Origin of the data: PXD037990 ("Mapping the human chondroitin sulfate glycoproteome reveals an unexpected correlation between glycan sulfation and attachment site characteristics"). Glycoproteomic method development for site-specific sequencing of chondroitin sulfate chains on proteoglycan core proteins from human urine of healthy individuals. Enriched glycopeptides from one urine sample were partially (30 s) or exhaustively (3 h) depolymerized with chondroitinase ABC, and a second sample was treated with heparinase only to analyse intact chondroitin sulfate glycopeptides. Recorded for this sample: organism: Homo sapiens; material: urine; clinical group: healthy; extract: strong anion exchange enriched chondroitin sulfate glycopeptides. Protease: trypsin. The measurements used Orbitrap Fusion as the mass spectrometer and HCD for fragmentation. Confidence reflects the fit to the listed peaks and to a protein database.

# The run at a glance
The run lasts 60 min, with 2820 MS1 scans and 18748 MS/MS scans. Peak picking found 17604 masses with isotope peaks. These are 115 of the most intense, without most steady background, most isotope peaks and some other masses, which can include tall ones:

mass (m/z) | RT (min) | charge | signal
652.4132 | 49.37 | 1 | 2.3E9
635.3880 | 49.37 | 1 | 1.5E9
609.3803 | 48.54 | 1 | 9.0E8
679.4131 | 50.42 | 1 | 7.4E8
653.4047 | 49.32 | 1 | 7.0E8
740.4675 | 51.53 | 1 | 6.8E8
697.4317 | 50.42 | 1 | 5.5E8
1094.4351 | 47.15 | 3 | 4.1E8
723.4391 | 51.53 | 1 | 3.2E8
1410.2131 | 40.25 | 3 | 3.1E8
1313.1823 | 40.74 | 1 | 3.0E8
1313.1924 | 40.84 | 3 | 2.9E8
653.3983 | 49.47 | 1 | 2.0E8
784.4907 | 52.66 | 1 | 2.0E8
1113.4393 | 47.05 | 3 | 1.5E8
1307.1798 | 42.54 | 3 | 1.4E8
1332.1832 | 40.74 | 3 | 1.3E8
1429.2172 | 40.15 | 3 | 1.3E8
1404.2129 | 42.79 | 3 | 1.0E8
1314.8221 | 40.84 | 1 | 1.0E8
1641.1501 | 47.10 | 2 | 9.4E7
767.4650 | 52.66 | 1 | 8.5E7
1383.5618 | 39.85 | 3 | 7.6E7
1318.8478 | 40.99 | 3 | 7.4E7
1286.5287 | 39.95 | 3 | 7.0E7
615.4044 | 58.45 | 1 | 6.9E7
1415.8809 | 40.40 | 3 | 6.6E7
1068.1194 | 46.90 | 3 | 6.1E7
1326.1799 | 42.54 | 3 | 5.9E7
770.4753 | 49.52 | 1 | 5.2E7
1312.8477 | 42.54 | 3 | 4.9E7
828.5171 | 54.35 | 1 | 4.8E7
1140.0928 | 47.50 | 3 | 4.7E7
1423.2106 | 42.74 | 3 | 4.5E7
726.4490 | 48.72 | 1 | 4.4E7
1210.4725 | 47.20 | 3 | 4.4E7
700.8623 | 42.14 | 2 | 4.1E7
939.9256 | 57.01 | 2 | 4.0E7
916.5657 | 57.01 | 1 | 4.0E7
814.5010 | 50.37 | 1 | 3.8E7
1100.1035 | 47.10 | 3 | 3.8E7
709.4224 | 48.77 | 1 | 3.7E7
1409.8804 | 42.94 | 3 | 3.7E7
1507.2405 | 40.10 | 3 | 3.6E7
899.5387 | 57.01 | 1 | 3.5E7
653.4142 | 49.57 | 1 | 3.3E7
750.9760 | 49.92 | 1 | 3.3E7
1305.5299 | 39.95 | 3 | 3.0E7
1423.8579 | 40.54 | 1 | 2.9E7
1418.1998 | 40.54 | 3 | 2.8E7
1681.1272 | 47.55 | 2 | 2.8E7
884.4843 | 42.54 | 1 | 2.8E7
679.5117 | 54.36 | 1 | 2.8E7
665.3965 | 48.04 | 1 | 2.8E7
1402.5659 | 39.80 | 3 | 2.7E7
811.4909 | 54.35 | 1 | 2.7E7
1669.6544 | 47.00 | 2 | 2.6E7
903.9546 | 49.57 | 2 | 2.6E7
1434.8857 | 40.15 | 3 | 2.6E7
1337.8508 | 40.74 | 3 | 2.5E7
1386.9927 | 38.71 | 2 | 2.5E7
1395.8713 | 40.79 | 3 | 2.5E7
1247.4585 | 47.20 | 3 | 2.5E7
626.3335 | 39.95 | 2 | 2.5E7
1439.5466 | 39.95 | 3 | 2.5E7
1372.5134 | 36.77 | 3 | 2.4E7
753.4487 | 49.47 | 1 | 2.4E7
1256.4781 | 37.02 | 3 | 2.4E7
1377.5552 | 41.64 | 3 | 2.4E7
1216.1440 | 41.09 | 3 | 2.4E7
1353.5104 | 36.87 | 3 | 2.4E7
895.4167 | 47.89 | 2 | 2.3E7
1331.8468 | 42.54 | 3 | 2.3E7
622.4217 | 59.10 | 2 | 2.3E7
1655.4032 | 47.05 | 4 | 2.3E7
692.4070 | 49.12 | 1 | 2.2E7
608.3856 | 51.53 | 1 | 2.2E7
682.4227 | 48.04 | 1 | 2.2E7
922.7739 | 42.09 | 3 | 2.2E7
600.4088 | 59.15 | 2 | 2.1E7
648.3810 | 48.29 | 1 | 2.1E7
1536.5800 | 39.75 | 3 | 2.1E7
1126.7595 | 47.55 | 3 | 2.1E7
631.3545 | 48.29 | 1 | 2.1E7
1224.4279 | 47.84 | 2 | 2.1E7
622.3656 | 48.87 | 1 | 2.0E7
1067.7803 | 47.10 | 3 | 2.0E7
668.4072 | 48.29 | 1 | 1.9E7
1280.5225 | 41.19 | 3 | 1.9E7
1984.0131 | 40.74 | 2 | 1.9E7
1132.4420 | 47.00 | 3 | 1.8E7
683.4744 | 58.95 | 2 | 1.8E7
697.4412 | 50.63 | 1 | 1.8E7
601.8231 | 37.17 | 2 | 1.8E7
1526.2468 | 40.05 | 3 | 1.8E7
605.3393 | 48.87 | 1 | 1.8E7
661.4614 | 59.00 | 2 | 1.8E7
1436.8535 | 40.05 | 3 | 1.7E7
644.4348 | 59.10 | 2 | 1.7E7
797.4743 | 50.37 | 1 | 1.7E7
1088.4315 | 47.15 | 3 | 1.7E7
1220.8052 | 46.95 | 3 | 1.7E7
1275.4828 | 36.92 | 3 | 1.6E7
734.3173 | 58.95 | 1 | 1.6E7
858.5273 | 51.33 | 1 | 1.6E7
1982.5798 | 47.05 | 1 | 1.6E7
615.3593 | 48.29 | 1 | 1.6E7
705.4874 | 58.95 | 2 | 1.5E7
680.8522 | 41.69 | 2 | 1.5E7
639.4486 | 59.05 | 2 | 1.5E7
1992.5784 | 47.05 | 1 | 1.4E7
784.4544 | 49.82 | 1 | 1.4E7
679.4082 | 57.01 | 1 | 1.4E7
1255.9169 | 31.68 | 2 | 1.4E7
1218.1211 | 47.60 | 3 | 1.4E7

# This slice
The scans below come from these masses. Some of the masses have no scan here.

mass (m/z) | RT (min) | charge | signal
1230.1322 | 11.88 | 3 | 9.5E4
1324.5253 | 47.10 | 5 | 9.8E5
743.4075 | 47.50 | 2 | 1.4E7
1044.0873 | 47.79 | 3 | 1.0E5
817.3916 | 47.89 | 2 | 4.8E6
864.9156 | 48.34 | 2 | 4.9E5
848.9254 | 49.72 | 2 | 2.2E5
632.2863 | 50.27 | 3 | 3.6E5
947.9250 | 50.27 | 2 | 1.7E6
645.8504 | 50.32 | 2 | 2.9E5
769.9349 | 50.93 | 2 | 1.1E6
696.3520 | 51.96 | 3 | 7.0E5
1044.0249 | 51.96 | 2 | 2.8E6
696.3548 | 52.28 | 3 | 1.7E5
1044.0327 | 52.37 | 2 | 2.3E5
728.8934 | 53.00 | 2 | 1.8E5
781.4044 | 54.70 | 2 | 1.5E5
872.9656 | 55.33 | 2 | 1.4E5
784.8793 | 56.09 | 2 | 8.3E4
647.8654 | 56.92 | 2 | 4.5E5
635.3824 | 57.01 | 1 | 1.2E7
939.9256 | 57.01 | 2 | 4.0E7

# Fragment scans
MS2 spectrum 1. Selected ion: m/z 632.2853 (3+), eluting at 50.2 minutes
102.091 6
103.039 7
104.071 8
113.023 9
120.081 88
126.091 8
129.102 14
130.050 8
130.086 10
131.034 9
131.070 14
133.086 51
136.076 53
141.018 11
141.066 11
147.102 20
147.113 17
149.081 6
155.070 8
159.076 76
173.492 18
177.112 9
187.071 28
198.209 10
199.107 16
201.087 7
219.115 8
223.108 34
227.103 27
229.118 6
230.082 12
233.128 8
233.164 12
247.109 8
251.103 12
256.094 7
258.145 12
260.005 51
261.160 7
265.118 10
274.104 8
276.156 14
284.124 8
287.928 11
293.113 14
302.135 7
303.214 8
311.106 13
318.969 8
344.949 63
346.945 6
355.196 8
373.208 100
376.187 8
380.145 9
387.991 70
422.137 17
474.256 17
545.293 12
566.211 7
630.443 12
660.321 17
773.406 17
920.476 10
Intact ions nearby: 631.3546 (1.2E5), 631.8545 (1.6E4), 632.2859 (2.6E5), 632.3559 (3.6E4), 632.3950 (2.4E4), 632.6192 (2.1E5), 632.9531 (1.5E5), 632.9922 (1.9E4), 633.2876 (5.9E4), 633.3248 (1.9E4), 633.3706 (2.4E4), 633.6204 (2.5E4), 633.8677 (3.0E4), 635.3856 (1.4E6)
Possible identities:
- DASYEYM(ox)VFLDATPEK (99%)
Peak assignments:
373.208 → y3
120.081 → imm F
159.076 → a2
136.076 → imm Y
223.108 → SY-CO internal
187.071 → b2
227.103 → PE internal
660.321 → y6
147.113 → y1
474.256 → y4
773.406 → y7
199.107 → TP internal
293.113 → YE internal
276.156 → y2
129.102 → y1-H2O
311.106 → YM(ox) internal
251.103 → SY internal
233.164 → FL-CO internal
545.293 → y5
258.145 → y2-H2O
130.086 → y1-NH3
920.476 → y8
265.118 → YE-CO internal
380.145 → SYE internal
355.196 → y3-H2O
274.104 → b3
376.187 → FLD internal
256.094 → b3-H2O
261.160 → FL internal
566.211 → b5
229.118 → y4-NH3++

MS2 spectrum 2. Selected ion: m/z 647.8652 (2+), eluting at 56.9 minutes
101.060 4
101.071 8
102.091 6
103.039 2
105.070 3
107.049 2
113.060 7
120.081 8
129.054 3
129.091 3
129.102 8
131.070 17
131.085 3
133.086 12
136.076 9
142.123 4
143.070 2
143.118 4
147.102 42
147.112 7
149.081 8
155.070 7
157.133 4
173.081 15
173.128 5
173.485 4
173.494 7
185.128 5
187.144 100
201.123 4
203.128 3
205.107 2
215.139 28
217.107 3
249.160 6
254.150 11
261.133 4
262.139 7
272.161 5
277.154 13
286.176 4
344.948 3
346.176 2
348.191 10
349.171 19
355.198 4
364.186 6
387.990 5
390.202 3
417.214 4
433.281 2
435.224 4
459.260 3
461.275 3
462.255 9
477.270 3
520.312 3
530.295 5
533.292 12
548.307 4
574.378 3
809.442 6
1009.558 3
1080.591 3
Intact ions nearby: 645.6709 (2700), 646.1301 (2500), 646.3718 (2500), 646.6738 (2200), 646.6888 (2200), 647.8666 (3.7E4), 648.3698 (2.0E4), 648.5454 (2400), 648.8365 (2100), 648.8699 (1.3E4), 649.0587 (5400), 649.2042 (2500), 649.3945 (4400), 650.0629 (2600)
Possible identities:
- TLASIYLAISDK (99%)
Peak assignments:
187.144 → a2
215.139 → b2
349.171 → y3
277.154 → IY internal
533.292 → y5
254.150 → LAS-H2O internal
348.191 → YLA internal
462.255 → y4
136.076 → imm Y
129.102 → y1-H2O
147.112 → y1
262.139 → y2
809.442 → y7
249.160 → IY-CO internal
364.186 → SIY internal
272.161 → LAS internal
185.128 → LA internal
173.128 → SI-CO internal
201.123 → SI internal
355.198 → b4-H2O
435.224 → ASIY internal
157.133 → LA-CO internal
286.176 → b3
461.275 → IYLA internal
1080.591 → y10
1009.558 → y9
477.270 → SIYL internal
346.176 → SIY-H2O internal

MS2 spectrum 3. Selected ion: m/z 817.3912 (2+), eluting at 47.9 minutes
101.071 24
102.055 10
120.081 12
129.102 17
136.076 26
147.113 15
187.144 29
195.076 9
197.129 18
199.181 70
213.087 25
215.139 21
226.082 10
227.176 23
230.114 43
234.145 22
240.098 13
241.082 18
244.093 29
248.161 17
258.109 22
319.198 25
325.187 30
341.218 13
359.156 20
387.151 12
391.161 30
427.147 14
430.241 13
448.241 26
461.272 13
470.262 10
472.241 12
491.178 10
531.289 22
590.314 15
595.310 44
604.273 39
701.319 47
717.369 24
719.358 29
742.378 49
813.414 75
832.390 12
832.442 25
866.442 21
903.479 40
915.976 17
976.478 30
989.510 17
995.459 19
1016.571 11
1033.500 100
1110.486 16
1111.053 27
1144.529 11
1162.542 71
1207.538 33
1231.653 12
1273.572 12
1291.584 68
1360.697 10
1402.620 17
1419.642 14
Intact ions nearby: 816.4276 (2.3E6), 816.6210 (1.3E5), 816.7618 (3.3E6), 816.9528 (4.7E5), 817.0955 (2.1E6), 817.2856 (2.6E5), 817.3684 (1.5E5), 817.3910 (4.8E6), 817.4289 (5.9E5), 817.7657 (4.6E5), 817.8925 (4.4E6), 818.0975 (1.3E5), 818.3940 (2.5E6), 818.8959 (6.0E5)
Possible identities:
- ITQEEGYAFFEATK (99%)
Peak assignments:
1033.500 → y9
813.414 → y7
1162.542 → y10
1291.584 → y11
742.378 → y6
701.319 → y12-H2O++
595.310 → y5
230.114 → TQ internal
976.478 → y8
325.187 → b3-H2O
187.144 → a2
136.076 → imm Y
448.241 → y4
319.198 → y3
101.071 → imm Q
258.109 → QE internal
215.139 → b2
359.156 → TQE internal
197.129 → b2-H2O
1402.620 → y12-NH3
248.161 → y2
129.102 → y1-H2O
147.113 → y1
1419.642 → y12
240.098 → QE-H2O internal
472.241 → b4
120.081 → imm F
387.151 → QEE internal
1273.572 → y11-H2O
1144.529 → y10-H2O
102.055 → imm E

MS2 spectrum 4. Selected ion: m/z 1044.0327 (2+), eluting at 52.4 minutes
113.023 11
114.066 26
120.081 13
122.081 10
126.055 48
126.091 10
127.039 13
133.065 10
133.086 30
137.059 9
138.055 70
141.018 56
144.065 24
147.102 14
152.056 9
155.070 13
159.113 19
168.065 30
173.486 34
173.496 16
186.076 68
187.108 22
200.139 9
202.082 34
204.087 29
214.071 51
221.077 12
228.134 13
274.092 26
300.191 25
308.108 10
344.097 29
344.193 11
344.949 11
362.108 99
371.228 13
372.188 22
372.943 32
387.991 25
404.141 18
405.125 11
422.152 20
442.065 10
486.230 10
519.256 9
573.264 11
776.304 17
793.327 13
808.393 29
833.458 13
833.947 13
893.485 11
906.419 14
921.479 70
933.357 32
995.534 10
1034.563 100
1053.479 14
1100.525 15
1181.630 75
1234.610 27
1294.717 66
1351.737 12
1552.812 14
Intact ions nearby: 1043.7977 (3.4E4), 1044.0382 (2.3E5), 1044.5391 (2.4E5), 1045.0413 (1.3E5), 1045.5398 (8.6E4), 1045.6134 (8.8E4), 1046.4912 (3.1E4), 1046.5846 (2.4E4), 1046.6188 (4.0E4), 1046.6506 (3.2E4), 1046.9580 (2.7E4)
Possible identities:
- SVLAADNHLIFIGSNINSSD (90%)
Peak assignments:
1034.563 → b10
1181.630 → b11
921.479 → b9
1294.717 → b12
808.393 → b8
300.191 → b3
372.188 → IGSN internal
187.108 → b2
422.152 → y4
159.113 → a2
404.141 → y4-H2O
776.304 → y8-NH3
1552.812 → b15
1053.479 → y10
906.419 → y9
120.081 → imm F
371.228 → b4
833.458 → b16++
793.327 → y8
1351.737 → b13
221.077 → y2
893.485 → a9
405.125 → y4-NH3
308.108 → y3

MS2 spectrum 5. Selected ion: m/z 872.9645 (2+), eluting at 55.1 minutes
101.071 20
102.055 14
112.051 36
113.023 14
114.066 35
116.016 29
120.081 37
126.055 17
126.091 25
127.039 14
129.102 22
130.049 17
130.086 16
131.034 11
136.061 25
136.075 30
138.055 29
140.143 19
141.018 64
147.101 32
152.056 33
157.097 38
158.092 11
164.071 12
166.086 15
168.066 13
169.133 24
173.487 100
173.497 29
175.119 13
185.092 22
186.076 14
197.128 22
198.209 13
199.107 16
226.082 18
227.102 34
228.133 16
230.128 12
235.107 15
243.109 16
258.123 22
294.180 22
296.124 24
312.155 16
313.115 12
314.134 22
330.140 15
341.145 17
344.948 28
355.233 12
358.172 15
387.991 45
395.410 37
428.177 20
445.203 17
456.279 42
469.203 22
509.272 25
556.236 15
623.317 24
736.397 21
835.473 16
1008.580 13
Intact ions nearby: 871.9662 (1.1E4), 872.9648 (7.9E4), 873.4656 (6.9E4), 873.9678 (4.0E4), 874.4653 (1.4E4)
Possible identities:
- SPENQLQLVINSQFK (99%)
Peak assignments:
157.097 → a2
120.081 → imm F
509.272 → y4
623.317 → y5
296.124 → b3-H2O
185.092 → b2
294.180 → y2
469.203 → PENQ internal
314.134 → b3
129.102 → y1-H2O
736.397 → y6
428.177 → b4
101.071 → imm Q
341.145 → PEN internal
130.086 → y1-NH3
835.473 → y7
556.236 → b5
330.140 → NSQ internal
102.055 → imm E
355.233 → LQL internal

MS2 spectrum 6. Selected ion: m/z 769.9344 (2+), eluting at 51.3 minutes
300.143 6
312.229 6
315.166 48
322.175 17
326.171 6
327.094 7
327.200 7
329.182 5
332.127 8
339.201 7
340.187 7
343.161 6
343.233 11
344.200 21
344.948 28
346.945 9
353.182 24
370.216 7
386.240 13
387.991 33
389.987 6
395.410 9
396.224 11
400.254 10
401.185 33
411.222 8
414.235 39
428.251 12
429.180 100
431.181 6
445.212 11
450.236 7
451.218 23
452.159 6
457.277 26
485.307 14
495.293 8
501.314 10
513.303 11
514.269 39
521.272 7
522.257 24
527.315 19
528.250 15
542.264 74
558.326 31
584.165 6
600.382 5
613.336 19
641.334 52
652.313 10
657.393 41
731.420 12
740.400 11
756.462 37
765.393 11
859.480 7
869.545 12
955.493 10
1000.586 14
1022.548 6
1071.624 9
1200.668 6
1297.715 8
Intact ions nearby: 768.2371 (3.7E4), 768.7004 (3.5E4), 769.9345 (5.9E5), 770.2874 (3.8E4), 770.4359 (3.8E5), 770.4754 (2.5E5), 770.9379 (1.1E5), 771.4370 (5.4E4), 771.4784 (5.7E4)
Possible identities:
- QLPEAMIVVTGGVPK (99%)
Peak assignments:
429.180 → PEAM internal
542.264 → PEAMI internal
641.334 → PEAMIV internal
315.166 → VTGG internal
657.393 → y7
756.462 → y8
558.326 → y6
457.277 → y5
522.257 → b5-NH3
451.218 → b4-NH3
344.200 → MIV internal
527.315 → y11-H2O++
322.175 → b3-NH3
1000.586 → y10
869.545 → y9
765.393 → b7-H2O
445.212 → EAMI internal
343.233 → y3
400.254 → y4
652.313 → b6-H2O
1071.624 → y11
1297.715 → y13
332.127 → EAM internal
411.222 → LPEA internal
521.272 → b5-H2O
339.201 → b3
340.187 → LPE internal
450.236 → b4-H2O
312.229 → IVV internal
1200.668 → y12

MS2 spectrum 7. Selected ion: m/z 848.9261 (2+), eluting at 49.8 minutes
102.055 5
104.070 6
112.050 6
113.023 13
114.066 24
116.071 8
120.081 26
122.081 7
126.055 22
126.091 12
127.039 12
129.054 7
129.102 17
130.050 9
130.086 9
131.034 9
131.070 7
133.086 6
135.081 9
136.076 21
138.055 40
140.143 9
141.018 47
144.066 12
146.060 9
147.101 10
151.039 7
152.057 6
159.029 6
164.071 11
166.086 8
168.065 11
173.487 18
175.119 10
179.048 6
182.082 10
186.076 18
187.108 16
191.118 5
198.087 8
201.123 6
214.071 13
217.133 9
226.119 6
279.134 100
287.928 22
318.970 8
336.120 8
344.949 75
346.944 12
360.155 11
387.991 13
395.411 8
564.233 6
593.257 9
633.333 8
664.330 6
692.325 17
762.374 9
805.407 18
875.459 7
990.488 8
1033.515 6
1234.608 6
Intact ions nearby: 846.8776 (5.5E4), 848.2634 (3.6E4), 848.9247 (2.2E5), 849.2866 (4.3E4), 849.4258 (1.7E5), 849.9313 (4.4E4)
Possible identities:
- KEGYDVILDANTVPY (85%)
Peak assignments:
279.134 → y2
136.076 → imm Y
805.407 → b7
692.325 → b6
164.071 → y1-H2O
182.082 → y1
593.257 → b5
336.120 → GYD internal
1033.515 → b9
664.330 → y6
102.055 → imm E

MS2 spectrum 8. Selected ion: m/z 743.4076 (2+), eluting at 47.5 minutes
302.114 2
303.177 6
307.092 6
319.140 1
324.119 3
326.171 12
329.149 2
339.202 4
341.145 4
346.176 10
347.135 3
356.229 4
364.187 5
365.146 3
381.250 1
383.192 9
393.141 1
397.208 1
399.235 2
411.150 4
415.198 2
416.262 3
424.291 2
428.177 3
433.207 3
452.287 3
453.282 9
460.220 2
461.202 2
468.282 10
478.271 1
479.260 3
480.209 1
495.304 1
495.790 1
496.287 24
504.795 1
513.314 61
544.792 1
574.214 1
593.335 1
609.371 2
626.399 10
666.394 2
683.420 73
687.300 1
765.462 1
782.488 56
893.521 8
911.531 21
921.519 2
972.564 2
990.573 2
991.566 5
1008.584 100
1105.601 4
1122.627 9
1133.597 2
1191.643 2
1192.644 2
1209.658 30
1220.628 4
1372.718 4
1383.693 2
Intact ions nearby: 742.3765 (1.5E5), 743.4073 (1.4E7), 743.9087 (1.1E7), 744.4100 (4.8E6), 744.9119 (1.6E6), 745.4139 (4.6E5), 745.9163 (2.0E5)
Possible identities:
- IYSNPEVGLPLAGR (99%)
Peak assignments:
1008.584 → y10
683.420 → y7
513.314 → y5
782.488 → y8
1209.658 → y12
496.287 → y5-NH3
911.531 → y9
326.171 → PEV internal
626.399 → y6
346.176 → b3-H2O
1122.627 → y11
383.192 → PEVG internal
893.521 → y9-H2O
303.177 → y3
364.187 → b3
991.566 → y10-NH3
339.202 → PLAG internal
1105.601 → y11-NH3
1372.718 → y13
341.145 → NPE internal
365.146 → YSN internal
347.135 → YSN-H2O internal
428.177 → SNPE internal
416.262 → y4
1192.644 → y12-H2O 13C
666.394 → y7-NH3
990.573 → y10-H2O
609.371 → y6-NH3
1191.643 → y12-H2O
460.220 → b4-H2O
399.235 → y4-NH3
461.202 → b4-NH3
687.300 → b6-NH3
504.795 → y10++
381.250 → GLPL internal
495.790 → y10-H2O++
765.462 → y8-NH3

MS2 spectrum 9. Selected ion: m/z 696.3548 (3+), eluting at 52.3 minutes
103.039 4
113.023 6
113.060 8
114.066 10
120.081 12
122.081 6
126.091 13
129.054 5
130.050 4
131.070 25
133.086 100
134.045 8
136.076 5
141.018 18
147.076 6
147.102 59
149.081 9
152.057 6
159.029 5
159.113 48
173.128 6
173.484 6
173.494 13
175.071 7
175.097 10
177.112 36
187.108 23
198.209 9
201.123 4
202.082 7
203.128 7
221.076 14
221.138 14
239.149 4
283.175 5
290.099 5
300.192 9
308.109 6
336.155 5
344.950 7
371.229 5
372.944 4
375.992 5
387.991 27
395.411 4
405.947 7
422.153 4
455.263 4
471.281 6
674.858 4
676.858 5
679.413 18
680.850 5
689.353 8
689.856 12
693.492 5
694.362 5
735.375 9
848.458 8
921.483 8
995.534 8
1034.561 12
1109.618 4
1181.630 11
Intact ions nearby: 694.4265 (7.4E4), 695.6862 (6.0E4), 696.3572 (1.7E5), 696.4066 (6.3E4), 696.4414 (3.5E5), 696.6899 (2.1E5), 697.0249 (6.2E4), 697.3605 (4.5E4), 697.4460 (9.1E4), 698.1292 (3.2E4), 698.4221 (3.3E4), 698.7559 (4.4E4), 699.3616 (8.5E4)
Same neutral mass as scan 4, in a different charge state and at about the same time. The peaks in common include that scan's b3, b4, b9, b10, b11, y2, y3 and y4.
Possible identities:
- SVLAADNHLIFIGSNINSSD (99%)
Peak assignments:
159.113 → a2
187.108 → b2
221.076 → y2
120.081 → imm F
1034.561 → b10
1181.630 → b11
300.192 → b3
921.483 → b9
134.045 → y1
308.109 → y3
371.229 → b4
290.099 → y3-H2O
422.153 → y4

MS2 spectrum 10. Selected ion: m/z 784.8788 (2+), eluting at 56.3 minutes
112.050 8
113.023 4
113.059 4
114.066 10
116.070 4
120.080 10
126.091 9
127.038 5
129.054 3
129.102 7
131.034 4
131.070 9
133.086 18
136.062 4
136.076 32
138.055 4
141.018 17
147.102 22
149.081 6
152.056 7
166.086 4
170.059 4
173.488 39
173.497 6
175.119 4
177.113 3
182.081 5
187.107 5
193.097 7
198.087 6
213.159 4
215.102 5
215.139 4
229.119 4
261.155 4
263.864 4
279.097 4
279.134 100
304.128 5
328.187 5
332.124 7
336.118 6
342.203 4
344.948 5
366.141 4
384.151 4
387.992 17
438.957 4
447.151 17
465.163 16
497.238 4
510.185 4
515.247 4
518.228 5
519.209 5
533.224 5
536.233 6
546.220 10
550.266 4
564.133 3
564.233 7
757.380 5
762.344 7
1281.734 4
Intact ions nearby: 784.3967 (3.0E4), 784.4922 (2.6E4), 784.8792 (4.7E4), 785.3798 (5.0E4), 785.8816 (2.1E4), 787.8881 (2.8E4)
Against scan 7, this peptide measures about 128.09 Da lighter. Recurring here: that scan's y1 and y2. Shifted by that mass: scan 7's b5 to 465.163 (b4 here), b6 to 564.233 (b5 here).
Possible identities:
- EGYDVILDANTVPY (80%)
Peak assignments:
279.134 → y2
136.076 → imm Y
447.151 → b4-H2O
465.163 → b4
546.220 → b5-H2O
762.344 → y7-NH3
332.124 → b3-H2O
564.233 → b5
536.233 → a5
336.118 → GYD internal
182.081 → y1
328.187 → DVI internal
342.203 → ILD internal

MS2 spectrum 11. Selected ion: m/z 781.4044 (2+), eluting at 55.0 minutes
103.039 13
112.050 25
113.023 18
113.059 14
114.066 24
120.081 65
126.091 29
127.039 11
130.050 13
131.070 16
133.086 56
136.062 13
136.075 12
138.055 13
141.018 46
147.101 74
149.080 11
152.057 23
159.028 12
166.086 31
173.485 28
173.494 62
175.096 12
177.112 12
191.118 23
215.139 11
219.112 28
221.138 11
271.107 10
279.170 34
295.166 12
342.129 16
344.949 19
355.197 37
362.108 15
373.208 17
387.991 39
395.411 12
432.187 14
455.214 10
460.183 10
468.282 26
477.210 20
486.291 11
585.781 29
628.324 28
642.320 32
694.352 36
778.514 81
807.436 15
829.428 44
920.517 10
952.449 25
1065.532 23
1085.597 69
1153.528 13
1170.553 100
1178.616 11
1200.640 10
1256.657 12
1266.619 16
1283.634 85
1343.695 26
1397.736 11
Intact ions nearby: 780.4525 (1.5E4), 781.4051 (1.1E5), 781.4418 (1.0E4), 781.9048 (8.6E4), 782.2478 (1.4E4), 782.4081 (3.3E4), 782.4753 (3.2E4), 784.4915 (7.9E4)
Possible identities:
- FASGNPVRPEDIIF (99%)
Peak assignments:
1170.553 → b11
1283.634 → b12
1085.597 → y9
120.081 → imm F
829.428 → b8
694.352 → PVRPED internal
279.170 → y2
642.320 → b12++
166.086 → y1
585.781 → b11++
219.112 → b2
1343.695 → y12
191.118 → a2
477.210 → b5
1266.619 → b12-NH3
342.129 → PED internal
1153.528 → b11-NH3
1256.657 → y11
455.214 → PEDI internal
460.183 → b5-NH3

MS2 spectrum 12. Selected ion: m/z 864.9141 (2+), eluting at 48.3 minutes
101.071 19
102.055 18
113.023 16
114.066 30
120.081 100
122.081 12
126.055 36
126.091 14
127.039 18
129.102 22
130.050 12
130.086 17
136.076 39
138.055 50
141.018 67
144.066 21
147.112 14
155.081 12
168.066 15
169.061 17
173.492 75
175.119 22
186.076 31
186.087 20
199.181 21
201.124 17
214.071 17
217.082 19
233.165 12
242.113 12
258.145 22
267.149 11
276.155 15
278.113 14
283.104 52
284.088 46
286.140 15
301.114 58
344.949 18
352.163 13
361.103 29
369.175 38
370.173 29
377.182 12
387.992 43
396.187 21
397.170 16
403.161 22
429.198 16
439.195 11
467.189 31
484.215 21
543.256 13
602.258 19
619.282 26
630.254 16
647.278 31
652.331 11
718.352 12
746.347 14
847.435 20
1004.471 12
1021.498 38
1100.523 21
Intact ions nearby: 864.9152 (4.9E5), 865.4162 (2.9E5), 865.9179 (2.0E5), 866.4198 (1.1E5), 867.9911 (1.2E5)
Possible identities:
- QGDLFFPGSQNYVEK (90%)
Peak assignments:
120.081 → imm F
301.114 → b3
283.104 → b3-H2O
284.088 → b3-NH3
136.076 → imm Y
1021.498 → y9
647.278 → PGSQNY internal
370.173 → PGSQ internal
258.145 → y2-H2O
129.102 → y1-H2O
484.215 → PGSQN internal
396.187 → b4-H2O
186.087 → b2
101.071 → a1
102.055 → imm E
130.086 → y1-NH3
169.061 → b2-NH3
397.170 → b4-NH3
276.155 → y2
286.140 → GDL internal
147.112 → y1
543.256 → b5-H2O
242.113 → PGS internal
1004.471 → y9-NH3
377.182 → NYV internal
652.331 → y5

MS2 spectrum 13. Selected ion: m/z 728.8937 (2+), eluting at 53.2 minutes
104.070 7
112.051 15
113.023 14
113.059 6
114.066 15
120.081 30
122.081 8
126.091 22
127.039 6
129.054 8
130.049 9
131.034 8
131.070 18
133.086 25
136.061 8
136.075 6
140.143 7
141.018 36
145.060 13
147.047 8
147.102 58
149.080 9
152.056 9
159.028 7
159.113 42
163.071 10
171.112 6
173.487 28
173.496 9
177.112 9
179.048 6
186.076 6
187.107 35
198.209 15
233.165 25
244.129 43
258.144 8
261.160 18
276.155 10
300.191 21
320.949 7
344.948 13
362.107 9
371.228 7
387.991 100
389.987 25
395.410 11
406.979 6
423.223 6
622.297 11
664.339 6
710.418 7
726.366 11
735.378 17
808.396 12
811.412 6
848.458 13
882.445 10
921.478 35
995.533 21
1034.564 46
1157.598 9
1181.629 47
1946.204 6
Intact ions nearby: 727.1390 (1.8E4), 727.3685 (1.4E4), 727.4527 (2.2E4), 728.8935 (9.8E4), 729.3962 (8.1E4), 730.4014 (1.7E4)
Compared with scan 9, this peptide measures about 630.27 Da lighter. Shared peaks include scan 9's b2, b3, b4, b9, b10 and b11.
Possible identities:
- SVLAADNHLIFIGS (99%)
Peak assignments:
1181.629 → b11
1034.564 → b10
159.113 → a2
921.478 → b9
187.107 → b2
120.081 → imm F
300.191 → b3
145.060 → y2-H2O
808.396 → b8
163.071 → y2
276.155 → y3
1157.598 → y11
258.144 → y3-H2O
371.228 → b4
423.223 → y4

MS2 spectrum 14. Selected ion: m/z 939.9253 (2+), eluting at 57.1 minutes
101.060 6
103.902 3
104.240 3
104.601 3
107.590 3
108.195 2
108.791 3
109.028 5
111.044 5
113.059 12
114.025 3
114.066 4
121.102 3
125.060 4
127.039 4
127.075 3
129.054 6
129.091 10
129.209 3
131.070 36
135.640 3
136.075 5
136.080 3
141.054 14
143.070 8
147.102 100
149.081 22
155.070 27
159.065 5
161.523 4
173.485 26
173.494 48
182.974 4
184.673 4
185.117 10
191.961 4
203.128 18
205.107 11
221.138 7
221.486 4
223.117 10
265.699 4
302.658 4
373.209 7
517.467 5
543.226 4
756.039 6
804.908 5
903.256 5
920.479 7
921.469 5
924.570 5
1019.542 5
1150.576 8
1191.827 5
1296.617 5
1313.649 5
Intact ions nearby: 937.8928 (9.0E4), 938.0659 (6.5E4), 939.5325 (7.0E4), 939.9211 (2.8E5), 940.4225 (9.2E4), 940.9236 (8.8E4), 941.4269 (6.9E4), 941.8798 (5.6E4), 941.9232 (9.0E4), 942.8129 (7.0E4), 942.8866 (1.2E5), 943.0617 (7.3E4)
Possible identities:
- DASYEYMVFLDATPEK (90%)
Peak assignments:
1150.576 → y10
373.209 → y3
920.479 → y8
136.075 → imm Y
1313.649 → y11
1296.617 → y11-NH3
1019.542 → y9

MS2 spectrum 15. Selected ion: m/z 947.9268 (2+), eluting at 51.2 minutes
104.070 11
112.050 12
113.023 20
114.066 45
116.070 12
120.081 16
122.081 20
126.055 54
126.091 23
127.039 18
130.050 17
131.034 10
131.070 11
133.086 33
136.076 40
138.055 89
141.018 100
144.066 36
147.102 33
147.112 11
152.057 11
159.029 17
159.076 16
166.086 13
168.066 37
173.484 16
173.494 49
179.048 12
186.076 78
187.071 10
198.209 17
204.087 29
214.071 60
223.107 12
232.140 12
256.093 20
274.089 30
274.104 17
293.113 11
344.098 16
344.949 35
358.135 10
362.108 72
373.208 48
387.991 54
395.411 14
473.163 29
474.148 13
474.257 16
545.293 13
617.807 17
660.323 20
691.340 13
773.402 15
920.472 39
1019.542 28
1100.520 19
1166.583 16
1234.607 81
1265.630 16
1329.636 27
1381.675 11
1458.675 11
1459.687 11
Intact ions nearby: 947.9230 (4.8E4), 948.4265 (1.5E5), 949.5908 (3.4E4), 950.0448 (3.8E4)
The same neutral mass as scan 1, at another charge. Recurring here: that scan's b3, y1, y3, y4, y5, y6, y7 and y8.
Possible identities:
- DASYEYM(ox)VFLDATPEK (99%)
Peak assignments:
373.208 → y3
136.076 → imm Y
920.472 → y8
1019.542 → y9
1329.636 → y11
660.323 → y6
256.093 → b3-H2O
274.104 → b3
159.076 → a2
474.257 → y4
1166.583 → y10
120.081 → imm F
773.402 → y7
545.293 → y5
147.112 → y1
1459.687 → y12 13C
1458.675 → y12
187.071 → b2

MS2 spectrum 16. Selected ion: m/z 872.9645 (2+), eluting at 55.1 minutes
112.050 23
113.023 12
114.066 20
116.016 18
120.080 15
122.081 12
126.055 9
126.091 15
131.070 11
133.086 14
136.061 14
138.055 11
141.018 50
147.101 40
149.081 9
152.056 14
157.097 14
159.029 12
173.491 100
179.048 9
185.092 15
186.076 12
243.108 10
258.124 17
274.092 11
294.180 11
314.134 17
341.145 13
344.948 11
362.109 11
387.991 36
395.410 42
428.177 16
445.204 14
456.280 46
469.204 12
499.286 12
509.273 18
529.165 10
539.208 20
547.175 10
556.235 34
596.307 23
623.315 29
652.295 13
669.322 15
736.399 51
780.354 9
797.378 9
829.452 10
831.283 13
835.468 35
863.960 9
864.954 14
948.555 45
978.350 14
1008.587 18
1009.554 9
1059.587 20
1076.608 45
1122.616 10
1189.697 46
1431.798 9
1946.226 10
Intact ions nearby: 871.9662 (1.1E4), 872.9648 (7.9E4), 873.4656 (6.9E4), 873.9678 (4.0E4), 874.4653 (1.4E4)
The same precursor as scan 5 and at about the same time. Recurring here: scan 5's b3, b4, b5, y2, y4, y5, y6 and y7.
Possible identities:
- SPENQLQLVINSQFK (99%)
Peak assignments:
736.399 → y6
1189.697 → y10
1076.608 → y9
948.555 → y8
835.468 → y7
556.235 → b5
623.315 → y5
1059.587 → y9-NH3
539.208 → b5-NH3
509.273 → y4
314.134 → b3
428.177 → b4
185.092 → b2
669.322 → b6
120.080 → imm F
157.097 → a2
341.145 → PEN internal
652.295 → b6-NH3
469.204 → PENQ internal
294.180 → y2
1122.616 → b10
829.452 → y14++
243.108 → NQ internal
863.960 → precursor-H2O++
797.378 → b7
780.354 → b7-NH3
1431.798 → y12

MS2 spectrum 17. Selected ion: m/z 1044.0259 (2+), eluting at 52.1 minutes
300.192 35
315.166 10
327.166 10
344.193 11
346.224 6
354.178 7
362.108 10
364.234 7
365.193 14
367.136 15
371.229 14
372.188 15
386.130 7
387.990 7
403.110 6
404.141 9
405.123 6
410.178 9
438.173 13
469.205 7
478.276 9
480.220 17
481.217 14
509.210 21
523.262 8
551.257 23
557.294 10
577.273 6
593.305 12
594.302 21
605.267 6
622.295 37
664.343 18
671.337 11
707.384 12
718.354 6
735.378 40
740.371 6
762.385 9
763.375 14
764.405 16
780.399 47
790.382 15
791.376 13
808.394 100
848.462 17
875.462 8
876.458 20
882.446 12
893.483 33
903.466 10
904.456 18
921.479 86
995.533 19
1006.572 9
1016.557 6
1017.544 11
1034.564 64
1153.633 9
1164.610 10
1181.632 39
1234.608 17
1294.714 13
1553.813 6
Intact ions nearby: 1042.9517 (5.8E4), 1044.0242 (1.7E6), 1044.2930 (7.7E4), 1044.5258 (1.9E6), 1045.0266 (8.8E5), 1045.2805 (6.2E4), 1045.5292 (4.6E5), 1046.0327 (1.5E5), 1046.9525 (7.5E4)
Same neutral mass as scan 9, at another charge and at about the same time. The peaks in common include that scan's b3, b4, b9, b10 and b11.
Possible identities:
- SVLAADNHLIFIGSNINSSD (90%)
Peak assignments:
808.394 → b8
921.479 → b9
1034.564 → b10
780.399 → a8
1181.632 → b11
300.192 → b3
893.483 → a9
904.456 → b9-NH3
480.220 → DNHL internal
790.382 → b8-H2O
372.188 → IGSN internal
367.136 → DNH internal
371.229 → b4
365.193 → NHL internal
1294.714 → b12
438.173 → ADNH internal
791.376 → b8-NH3
1017.544 → b10-NH3
671.337 → b7
903.466 → b9-H2O
1164.610 → b11-NH3
315.166 → SNI internal
557.294 → b6
404.141 → y4-H2O
1153.633 → a11
478.276 → NHLI internal
1006.572 → a10
364.234 → HLI internal
1016.557 → b10-H2O
405.123 → y4-NH3

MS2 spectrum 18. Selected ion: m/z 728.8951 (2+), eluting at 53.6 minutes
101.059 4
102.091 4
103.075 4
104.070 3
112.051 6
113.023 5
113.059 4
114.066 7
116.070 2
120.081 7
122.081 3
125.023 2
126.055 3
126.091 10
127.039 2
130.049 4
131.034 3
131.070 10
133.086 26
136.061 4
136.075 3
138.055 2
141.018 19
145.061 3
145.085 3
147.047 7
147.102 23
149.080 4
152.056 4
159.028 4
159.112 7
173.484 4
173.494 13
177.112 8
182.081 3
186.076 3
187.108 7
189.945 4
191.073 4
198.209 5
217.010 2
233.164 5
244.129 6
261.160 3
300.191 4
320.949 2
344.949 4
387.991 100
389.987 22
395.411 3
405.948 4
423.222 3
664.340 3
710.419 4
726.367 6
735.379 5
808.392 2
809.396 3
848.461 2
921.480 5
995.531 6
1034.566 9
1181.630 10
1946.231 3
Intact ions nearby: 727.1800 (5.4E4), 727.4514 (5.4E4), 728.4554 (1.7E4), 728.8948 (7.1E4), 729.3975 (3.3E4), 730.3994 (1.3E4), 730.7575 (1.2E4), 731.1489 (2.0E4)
The same precursor as scan 13 and at about the same time. The peaks in common include that scan's b2, b3, b8, b9, b10, b11 and y4.
Possible identities:
- SVLAADNHLIFIGS (80%)
Peak assignments:
1181.630 → b11
1034.566 → b10
120.081 → imm F
187.108 → b2
159.112 → a2
921.480 → b9
300.191 → b3
145.061 → y2-H2O
423.222 → y4
808.392 → b8

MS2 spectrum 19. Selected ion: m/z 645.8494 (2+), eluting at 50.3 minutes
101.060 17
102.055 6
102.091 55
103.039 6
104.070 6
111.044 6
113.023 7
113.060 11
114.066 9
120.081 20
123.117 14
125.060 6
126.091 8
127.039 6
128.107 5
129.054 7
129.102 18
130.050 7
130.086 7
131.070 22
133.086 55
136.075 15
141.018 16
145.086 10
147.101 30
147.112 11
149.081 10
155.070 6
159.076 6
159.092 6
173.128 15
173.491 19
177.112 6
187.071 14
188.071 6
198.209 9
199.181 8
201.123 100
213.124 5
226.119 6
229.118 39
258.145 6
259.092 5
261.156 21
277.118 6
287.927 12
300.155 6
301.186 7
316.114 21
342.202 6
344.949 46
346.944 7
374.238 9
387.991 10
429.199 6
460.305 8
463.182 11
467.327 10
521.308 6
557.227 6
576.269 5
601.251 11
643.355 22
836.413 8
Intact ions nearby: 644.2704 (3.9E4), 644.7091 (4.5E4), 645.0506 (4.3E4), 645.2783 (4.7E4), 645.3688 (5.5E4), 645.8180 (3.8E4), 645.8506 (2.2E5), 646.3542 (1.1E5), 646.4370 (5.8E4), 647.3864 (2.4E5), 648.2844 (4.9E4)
Possible identities:
- DIILGEEFINK (99%)
Peak assignments:
201.123 → a2
229.118 → b2
316.114 → GEE internal
261.156 → y2
120.081 → imm F
129.102 → y1-H2O
463.182 → GEEF internal
147.112 → y1
374.238 → y3
836.413 → y7
130.086 → y1-NH3
102.055 → imm E
342.202 → b3
521.308 → y4
300.155 → LGE internal
429.199 → LGEE internal

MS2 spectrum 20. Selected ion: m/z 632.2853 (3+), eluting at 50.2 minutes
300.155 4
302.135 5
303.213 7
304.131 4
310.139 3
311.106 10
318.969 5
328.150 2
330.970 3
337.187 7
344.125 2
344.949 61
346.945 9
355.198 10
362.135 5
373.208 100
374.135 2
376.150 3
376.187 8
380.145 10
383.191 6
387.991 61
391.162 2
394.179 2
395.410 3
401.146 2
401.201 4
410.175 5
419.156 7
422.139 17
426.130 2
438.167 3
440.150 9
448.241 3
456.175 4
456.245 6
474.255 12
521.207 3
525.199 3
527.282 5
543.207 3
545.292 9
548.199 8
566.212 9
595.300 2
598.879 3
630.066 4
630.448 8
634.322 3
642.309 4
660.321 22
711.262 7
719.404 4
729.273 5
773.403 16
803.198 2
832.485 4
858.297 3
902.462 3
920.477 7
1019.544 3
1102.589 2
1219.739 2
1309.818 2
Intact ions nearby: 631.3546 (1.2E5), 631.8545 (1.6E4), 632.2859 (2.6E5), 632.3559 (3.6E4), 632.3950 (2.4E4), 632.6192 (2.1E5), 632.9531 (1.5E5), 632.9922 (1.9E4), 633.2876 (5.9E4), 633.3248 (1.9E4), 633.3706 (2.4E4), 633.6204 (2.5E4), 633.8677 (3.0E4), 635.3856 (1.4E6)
Same precursor as scan 1 and at about the same time. Shared peaks include scan 1's b5, y3, y4, y5, y6, y7 and y8.
Possible identities:
- DASYEYM(ox)VFLDATPEK (99%)
Peak assignments:
373.208 → y3
660.321 → y6
422.139 → EYM(ox)-H2O internal
773.403 → y7
474.255 → y4
311.106 → YM(ox) internal
355.198 → y3-H2O
380.145 → SYE internal
545.292 → y5
440.150 → EYM(ox) internal
566.212 → b5
376.187 → FLD internal
548.199 → b5-H2O
920.477 → y8
711.262 → b6-H2O
419.156 → b4-H2O
456.245 → y4-H2O
362.135 → SYE-H2O internal
729.273 → b6
410.175 → YM(ox)V internal
527.282 → y5-H2O
456.175 → YEY internal
401.201 → LDAT internal
300.155 → LDA internal
642.309 → y6-H2O
1019.544 → y9
438.167 → YEY-H2O internal
858.297 → b7-H2O
902.462 → y8-H2O
310.139 → TPE-H2O internal
543.207 → SYEY internal
328.150 → TPE internal
394.179 → M(ox)VF internal

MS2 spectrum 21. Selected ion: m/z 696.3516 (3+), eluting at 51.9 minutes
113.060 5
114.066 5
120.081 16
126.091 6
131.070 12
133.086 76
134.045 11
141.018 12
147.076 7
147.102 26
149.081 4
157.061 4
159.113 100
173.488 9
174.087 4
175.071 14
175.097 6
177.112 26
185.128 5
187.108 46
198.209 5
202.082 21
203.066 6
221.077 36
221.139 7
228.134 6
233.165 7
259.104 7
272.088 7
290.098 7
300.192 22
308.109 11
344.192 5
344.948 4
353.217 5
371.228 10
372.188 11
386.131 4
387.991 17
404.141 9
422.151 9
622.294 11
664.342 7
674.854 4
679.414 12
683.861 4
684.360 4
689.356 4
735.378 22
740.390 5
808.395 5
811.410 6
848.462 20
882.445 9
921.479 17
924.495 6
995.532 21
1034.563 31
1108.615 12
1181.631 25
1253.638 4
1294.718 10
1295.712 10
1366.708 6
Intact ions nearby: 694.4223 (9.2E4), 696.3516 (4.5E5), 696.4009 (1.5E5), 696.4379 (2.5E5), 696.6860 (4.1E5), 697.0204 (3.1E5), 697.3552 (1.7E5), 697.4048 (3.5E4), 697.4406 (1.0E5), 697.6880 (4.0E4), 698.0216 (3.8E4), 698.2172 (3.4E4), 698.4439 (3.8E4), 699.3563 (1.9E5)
The same neutral mass as scan 17, in a different charge state and at about the same time. Shared peaks include that scan's b3, b4, b8, b9, b10, b11 and b12.
Possible identities:
- SVLAADNHLIFIGSNINSSD (99%)
Peak assignments:
159.113 → a2
187.108 → b2
221.077 → y2
1034.563 → b10
1181.631 → b11
300.192 → b3
202.082 → SN internal
921.479 → b9
120.081 → imm F
175.071 → SS internal
134.045 → y1
372.188 → IGSN internal
308.109 → y3
1295.712 → b12 13C
1294.718 → b12
371.228 → b4
422.151 → y4
404.141 → y4-H2O
147.076 → SS-CO internal
259.104 → GSN internal
290.098 → y3-H2O
228.134 → NI internal
203.066 → y2-H2O
808.395 → b8
185.128 → LA internal
353.217 → b4-H2O
174.087 → SN-CO internal
157.061 → SS-H2O internal

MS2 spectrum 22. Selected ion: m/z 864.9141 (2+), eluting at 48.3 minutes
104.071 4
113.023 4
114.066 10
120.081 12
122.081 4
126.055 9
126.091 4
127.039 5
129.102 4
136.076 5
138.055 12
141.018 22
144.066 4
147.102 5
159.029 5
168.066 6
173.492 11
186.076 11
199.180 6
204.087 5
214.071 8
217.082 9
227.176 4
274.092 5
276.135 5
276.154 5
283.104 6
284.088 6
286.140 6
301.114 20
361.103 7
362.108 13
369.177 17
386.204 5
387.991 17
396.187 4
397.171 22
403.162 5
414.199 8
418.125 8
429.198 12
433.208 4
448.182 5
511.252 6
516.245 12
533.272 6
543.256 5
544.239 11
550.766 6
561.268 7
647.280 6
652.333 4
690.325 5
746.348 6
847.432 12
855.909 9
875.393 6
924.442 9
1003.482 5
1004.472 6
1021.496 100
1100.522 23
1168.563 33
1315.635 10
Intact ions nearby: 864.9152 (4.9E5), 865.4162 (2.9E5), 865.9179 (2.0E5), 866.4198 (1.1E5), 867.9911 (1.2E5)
Same precursor as scan 12 and at about the same time. The peaks in common include scan 12's b3, y2, y5 and y9.
Possible identities:
- QGDLFFPGSQNYVEK (99%)
Peak assignments:
1021.496 → y9
1168.563 → y10
397.171 → b4-NH3
301.114 → b3
120.081 → imm F
544.239 → b5-NH3
1315.635 → y11
924.442 → y8
855.909 → precursor-H2O++
414.199 → b4
561.268 → b5
283.104 → b3-H2O
1004.472 → y9-NH3
647.280 → PGSQNY internal
286.140 → GDL internal
511.252 → y9++
533.272 → a5
284.088 → b3-NH3
136.076 → imm Y
690.325 → b6-H2O
543.256 → b5-H2O
1003.482 → y9-H2O
386.204 → a4
276.154 → y2
396.187 → b4-H2O
433.208 → GDLF internal
652.333 → y5
129.102 → y1-H2O

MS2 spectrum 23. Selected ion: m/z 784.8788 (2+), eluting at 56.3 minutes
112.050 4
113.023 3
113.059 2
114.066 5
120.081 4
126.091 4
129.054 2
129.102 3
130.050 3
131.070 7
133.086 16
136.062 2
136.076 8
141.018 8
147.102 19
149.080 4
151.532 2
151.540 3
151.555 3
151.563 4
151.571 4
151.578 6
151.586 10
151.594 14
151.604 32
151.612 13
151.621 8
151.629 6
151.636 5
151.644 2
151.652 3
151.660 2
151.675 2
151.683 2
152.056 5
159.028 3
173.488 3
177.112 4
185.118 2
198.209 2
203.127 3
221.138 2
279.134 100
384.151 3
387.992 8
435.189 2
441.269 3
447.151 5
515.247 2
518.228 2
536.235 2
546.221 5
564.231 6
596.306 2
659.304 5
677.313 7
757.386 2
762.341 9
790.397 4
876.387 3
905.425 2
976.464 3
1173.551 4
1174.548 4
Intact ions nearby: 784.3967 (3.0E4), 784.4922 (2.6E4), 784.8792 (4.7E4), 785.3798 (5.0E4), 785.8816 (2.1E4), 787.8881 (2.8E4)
Against scan 7, the neutral mass is about 128.09 Da lighter. The peaks in common include that scan's y2. Moved by the same mass: scan 7's b6 to 564.231 (b5 here), b7 to 677.313 (b6 here), b9 to 905.425 (b8 here).
Possible identities:
- EGYDVILDANTVPY (90%)
Peak assignments:
279.134 → y2
136.076 → imm Y
677.313 → b6
564.231 → b5
659.304 → b6-H2O
447.151 → b4-H2O
546.221 → b5-H2O
1174.548 → b11-H2O 13C
790.397 → b7
1173.551 → b11-H2O
976.464 → b9
441.269 → DVIL internal
905.425 → b8
435.189 → GYDV internal
536.235 → a5

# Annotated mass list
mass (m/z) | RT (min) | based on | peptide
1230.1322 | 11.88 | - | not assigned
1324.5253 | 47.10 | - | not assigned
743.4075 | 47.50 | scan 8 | IYSNPEVGLPLAGR
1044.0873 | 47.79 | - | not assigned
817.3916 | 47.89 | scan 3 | ITQEEGYAFFEATK
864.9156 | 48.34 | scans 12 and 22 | QGDLFFPGSQNYVEK
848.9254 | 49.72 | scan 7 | KEGYDVILDANTVPY
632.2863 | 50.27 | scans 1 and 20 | DASYEYM(ox)VFLDATPEK
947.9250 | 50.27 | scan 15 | DASYEYM(ox)VFLDATPEK
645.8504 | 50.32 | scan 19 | DIILGEEFINK
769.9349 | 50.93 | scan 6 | QLPEAMIVVTGGVPK
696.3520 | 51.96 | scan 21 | SVLAADNHLIFIGSNINSSD
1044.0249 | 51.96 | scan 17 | SVLAADNHLIFIGSNINSSD
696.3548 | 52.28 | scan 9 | SVLAADNHLIFIGSNINSSD
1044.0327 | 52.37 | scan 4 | SVLAADNHLIFIGSNINSSD
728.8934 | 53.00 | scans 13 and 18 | SVLAADNHLIFIGS
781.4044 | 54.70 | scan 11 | FASGNPVRPEDIIF
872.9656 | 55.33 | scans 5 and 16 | SPENQLQLVINSQFK
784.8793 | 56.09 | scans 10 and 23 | EGYDVILDANTVPY
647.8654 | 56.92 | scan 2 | TLASIYLAISDK
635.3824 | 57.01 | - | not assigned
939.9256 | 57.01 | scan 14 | DASYEYMVFLDATPEK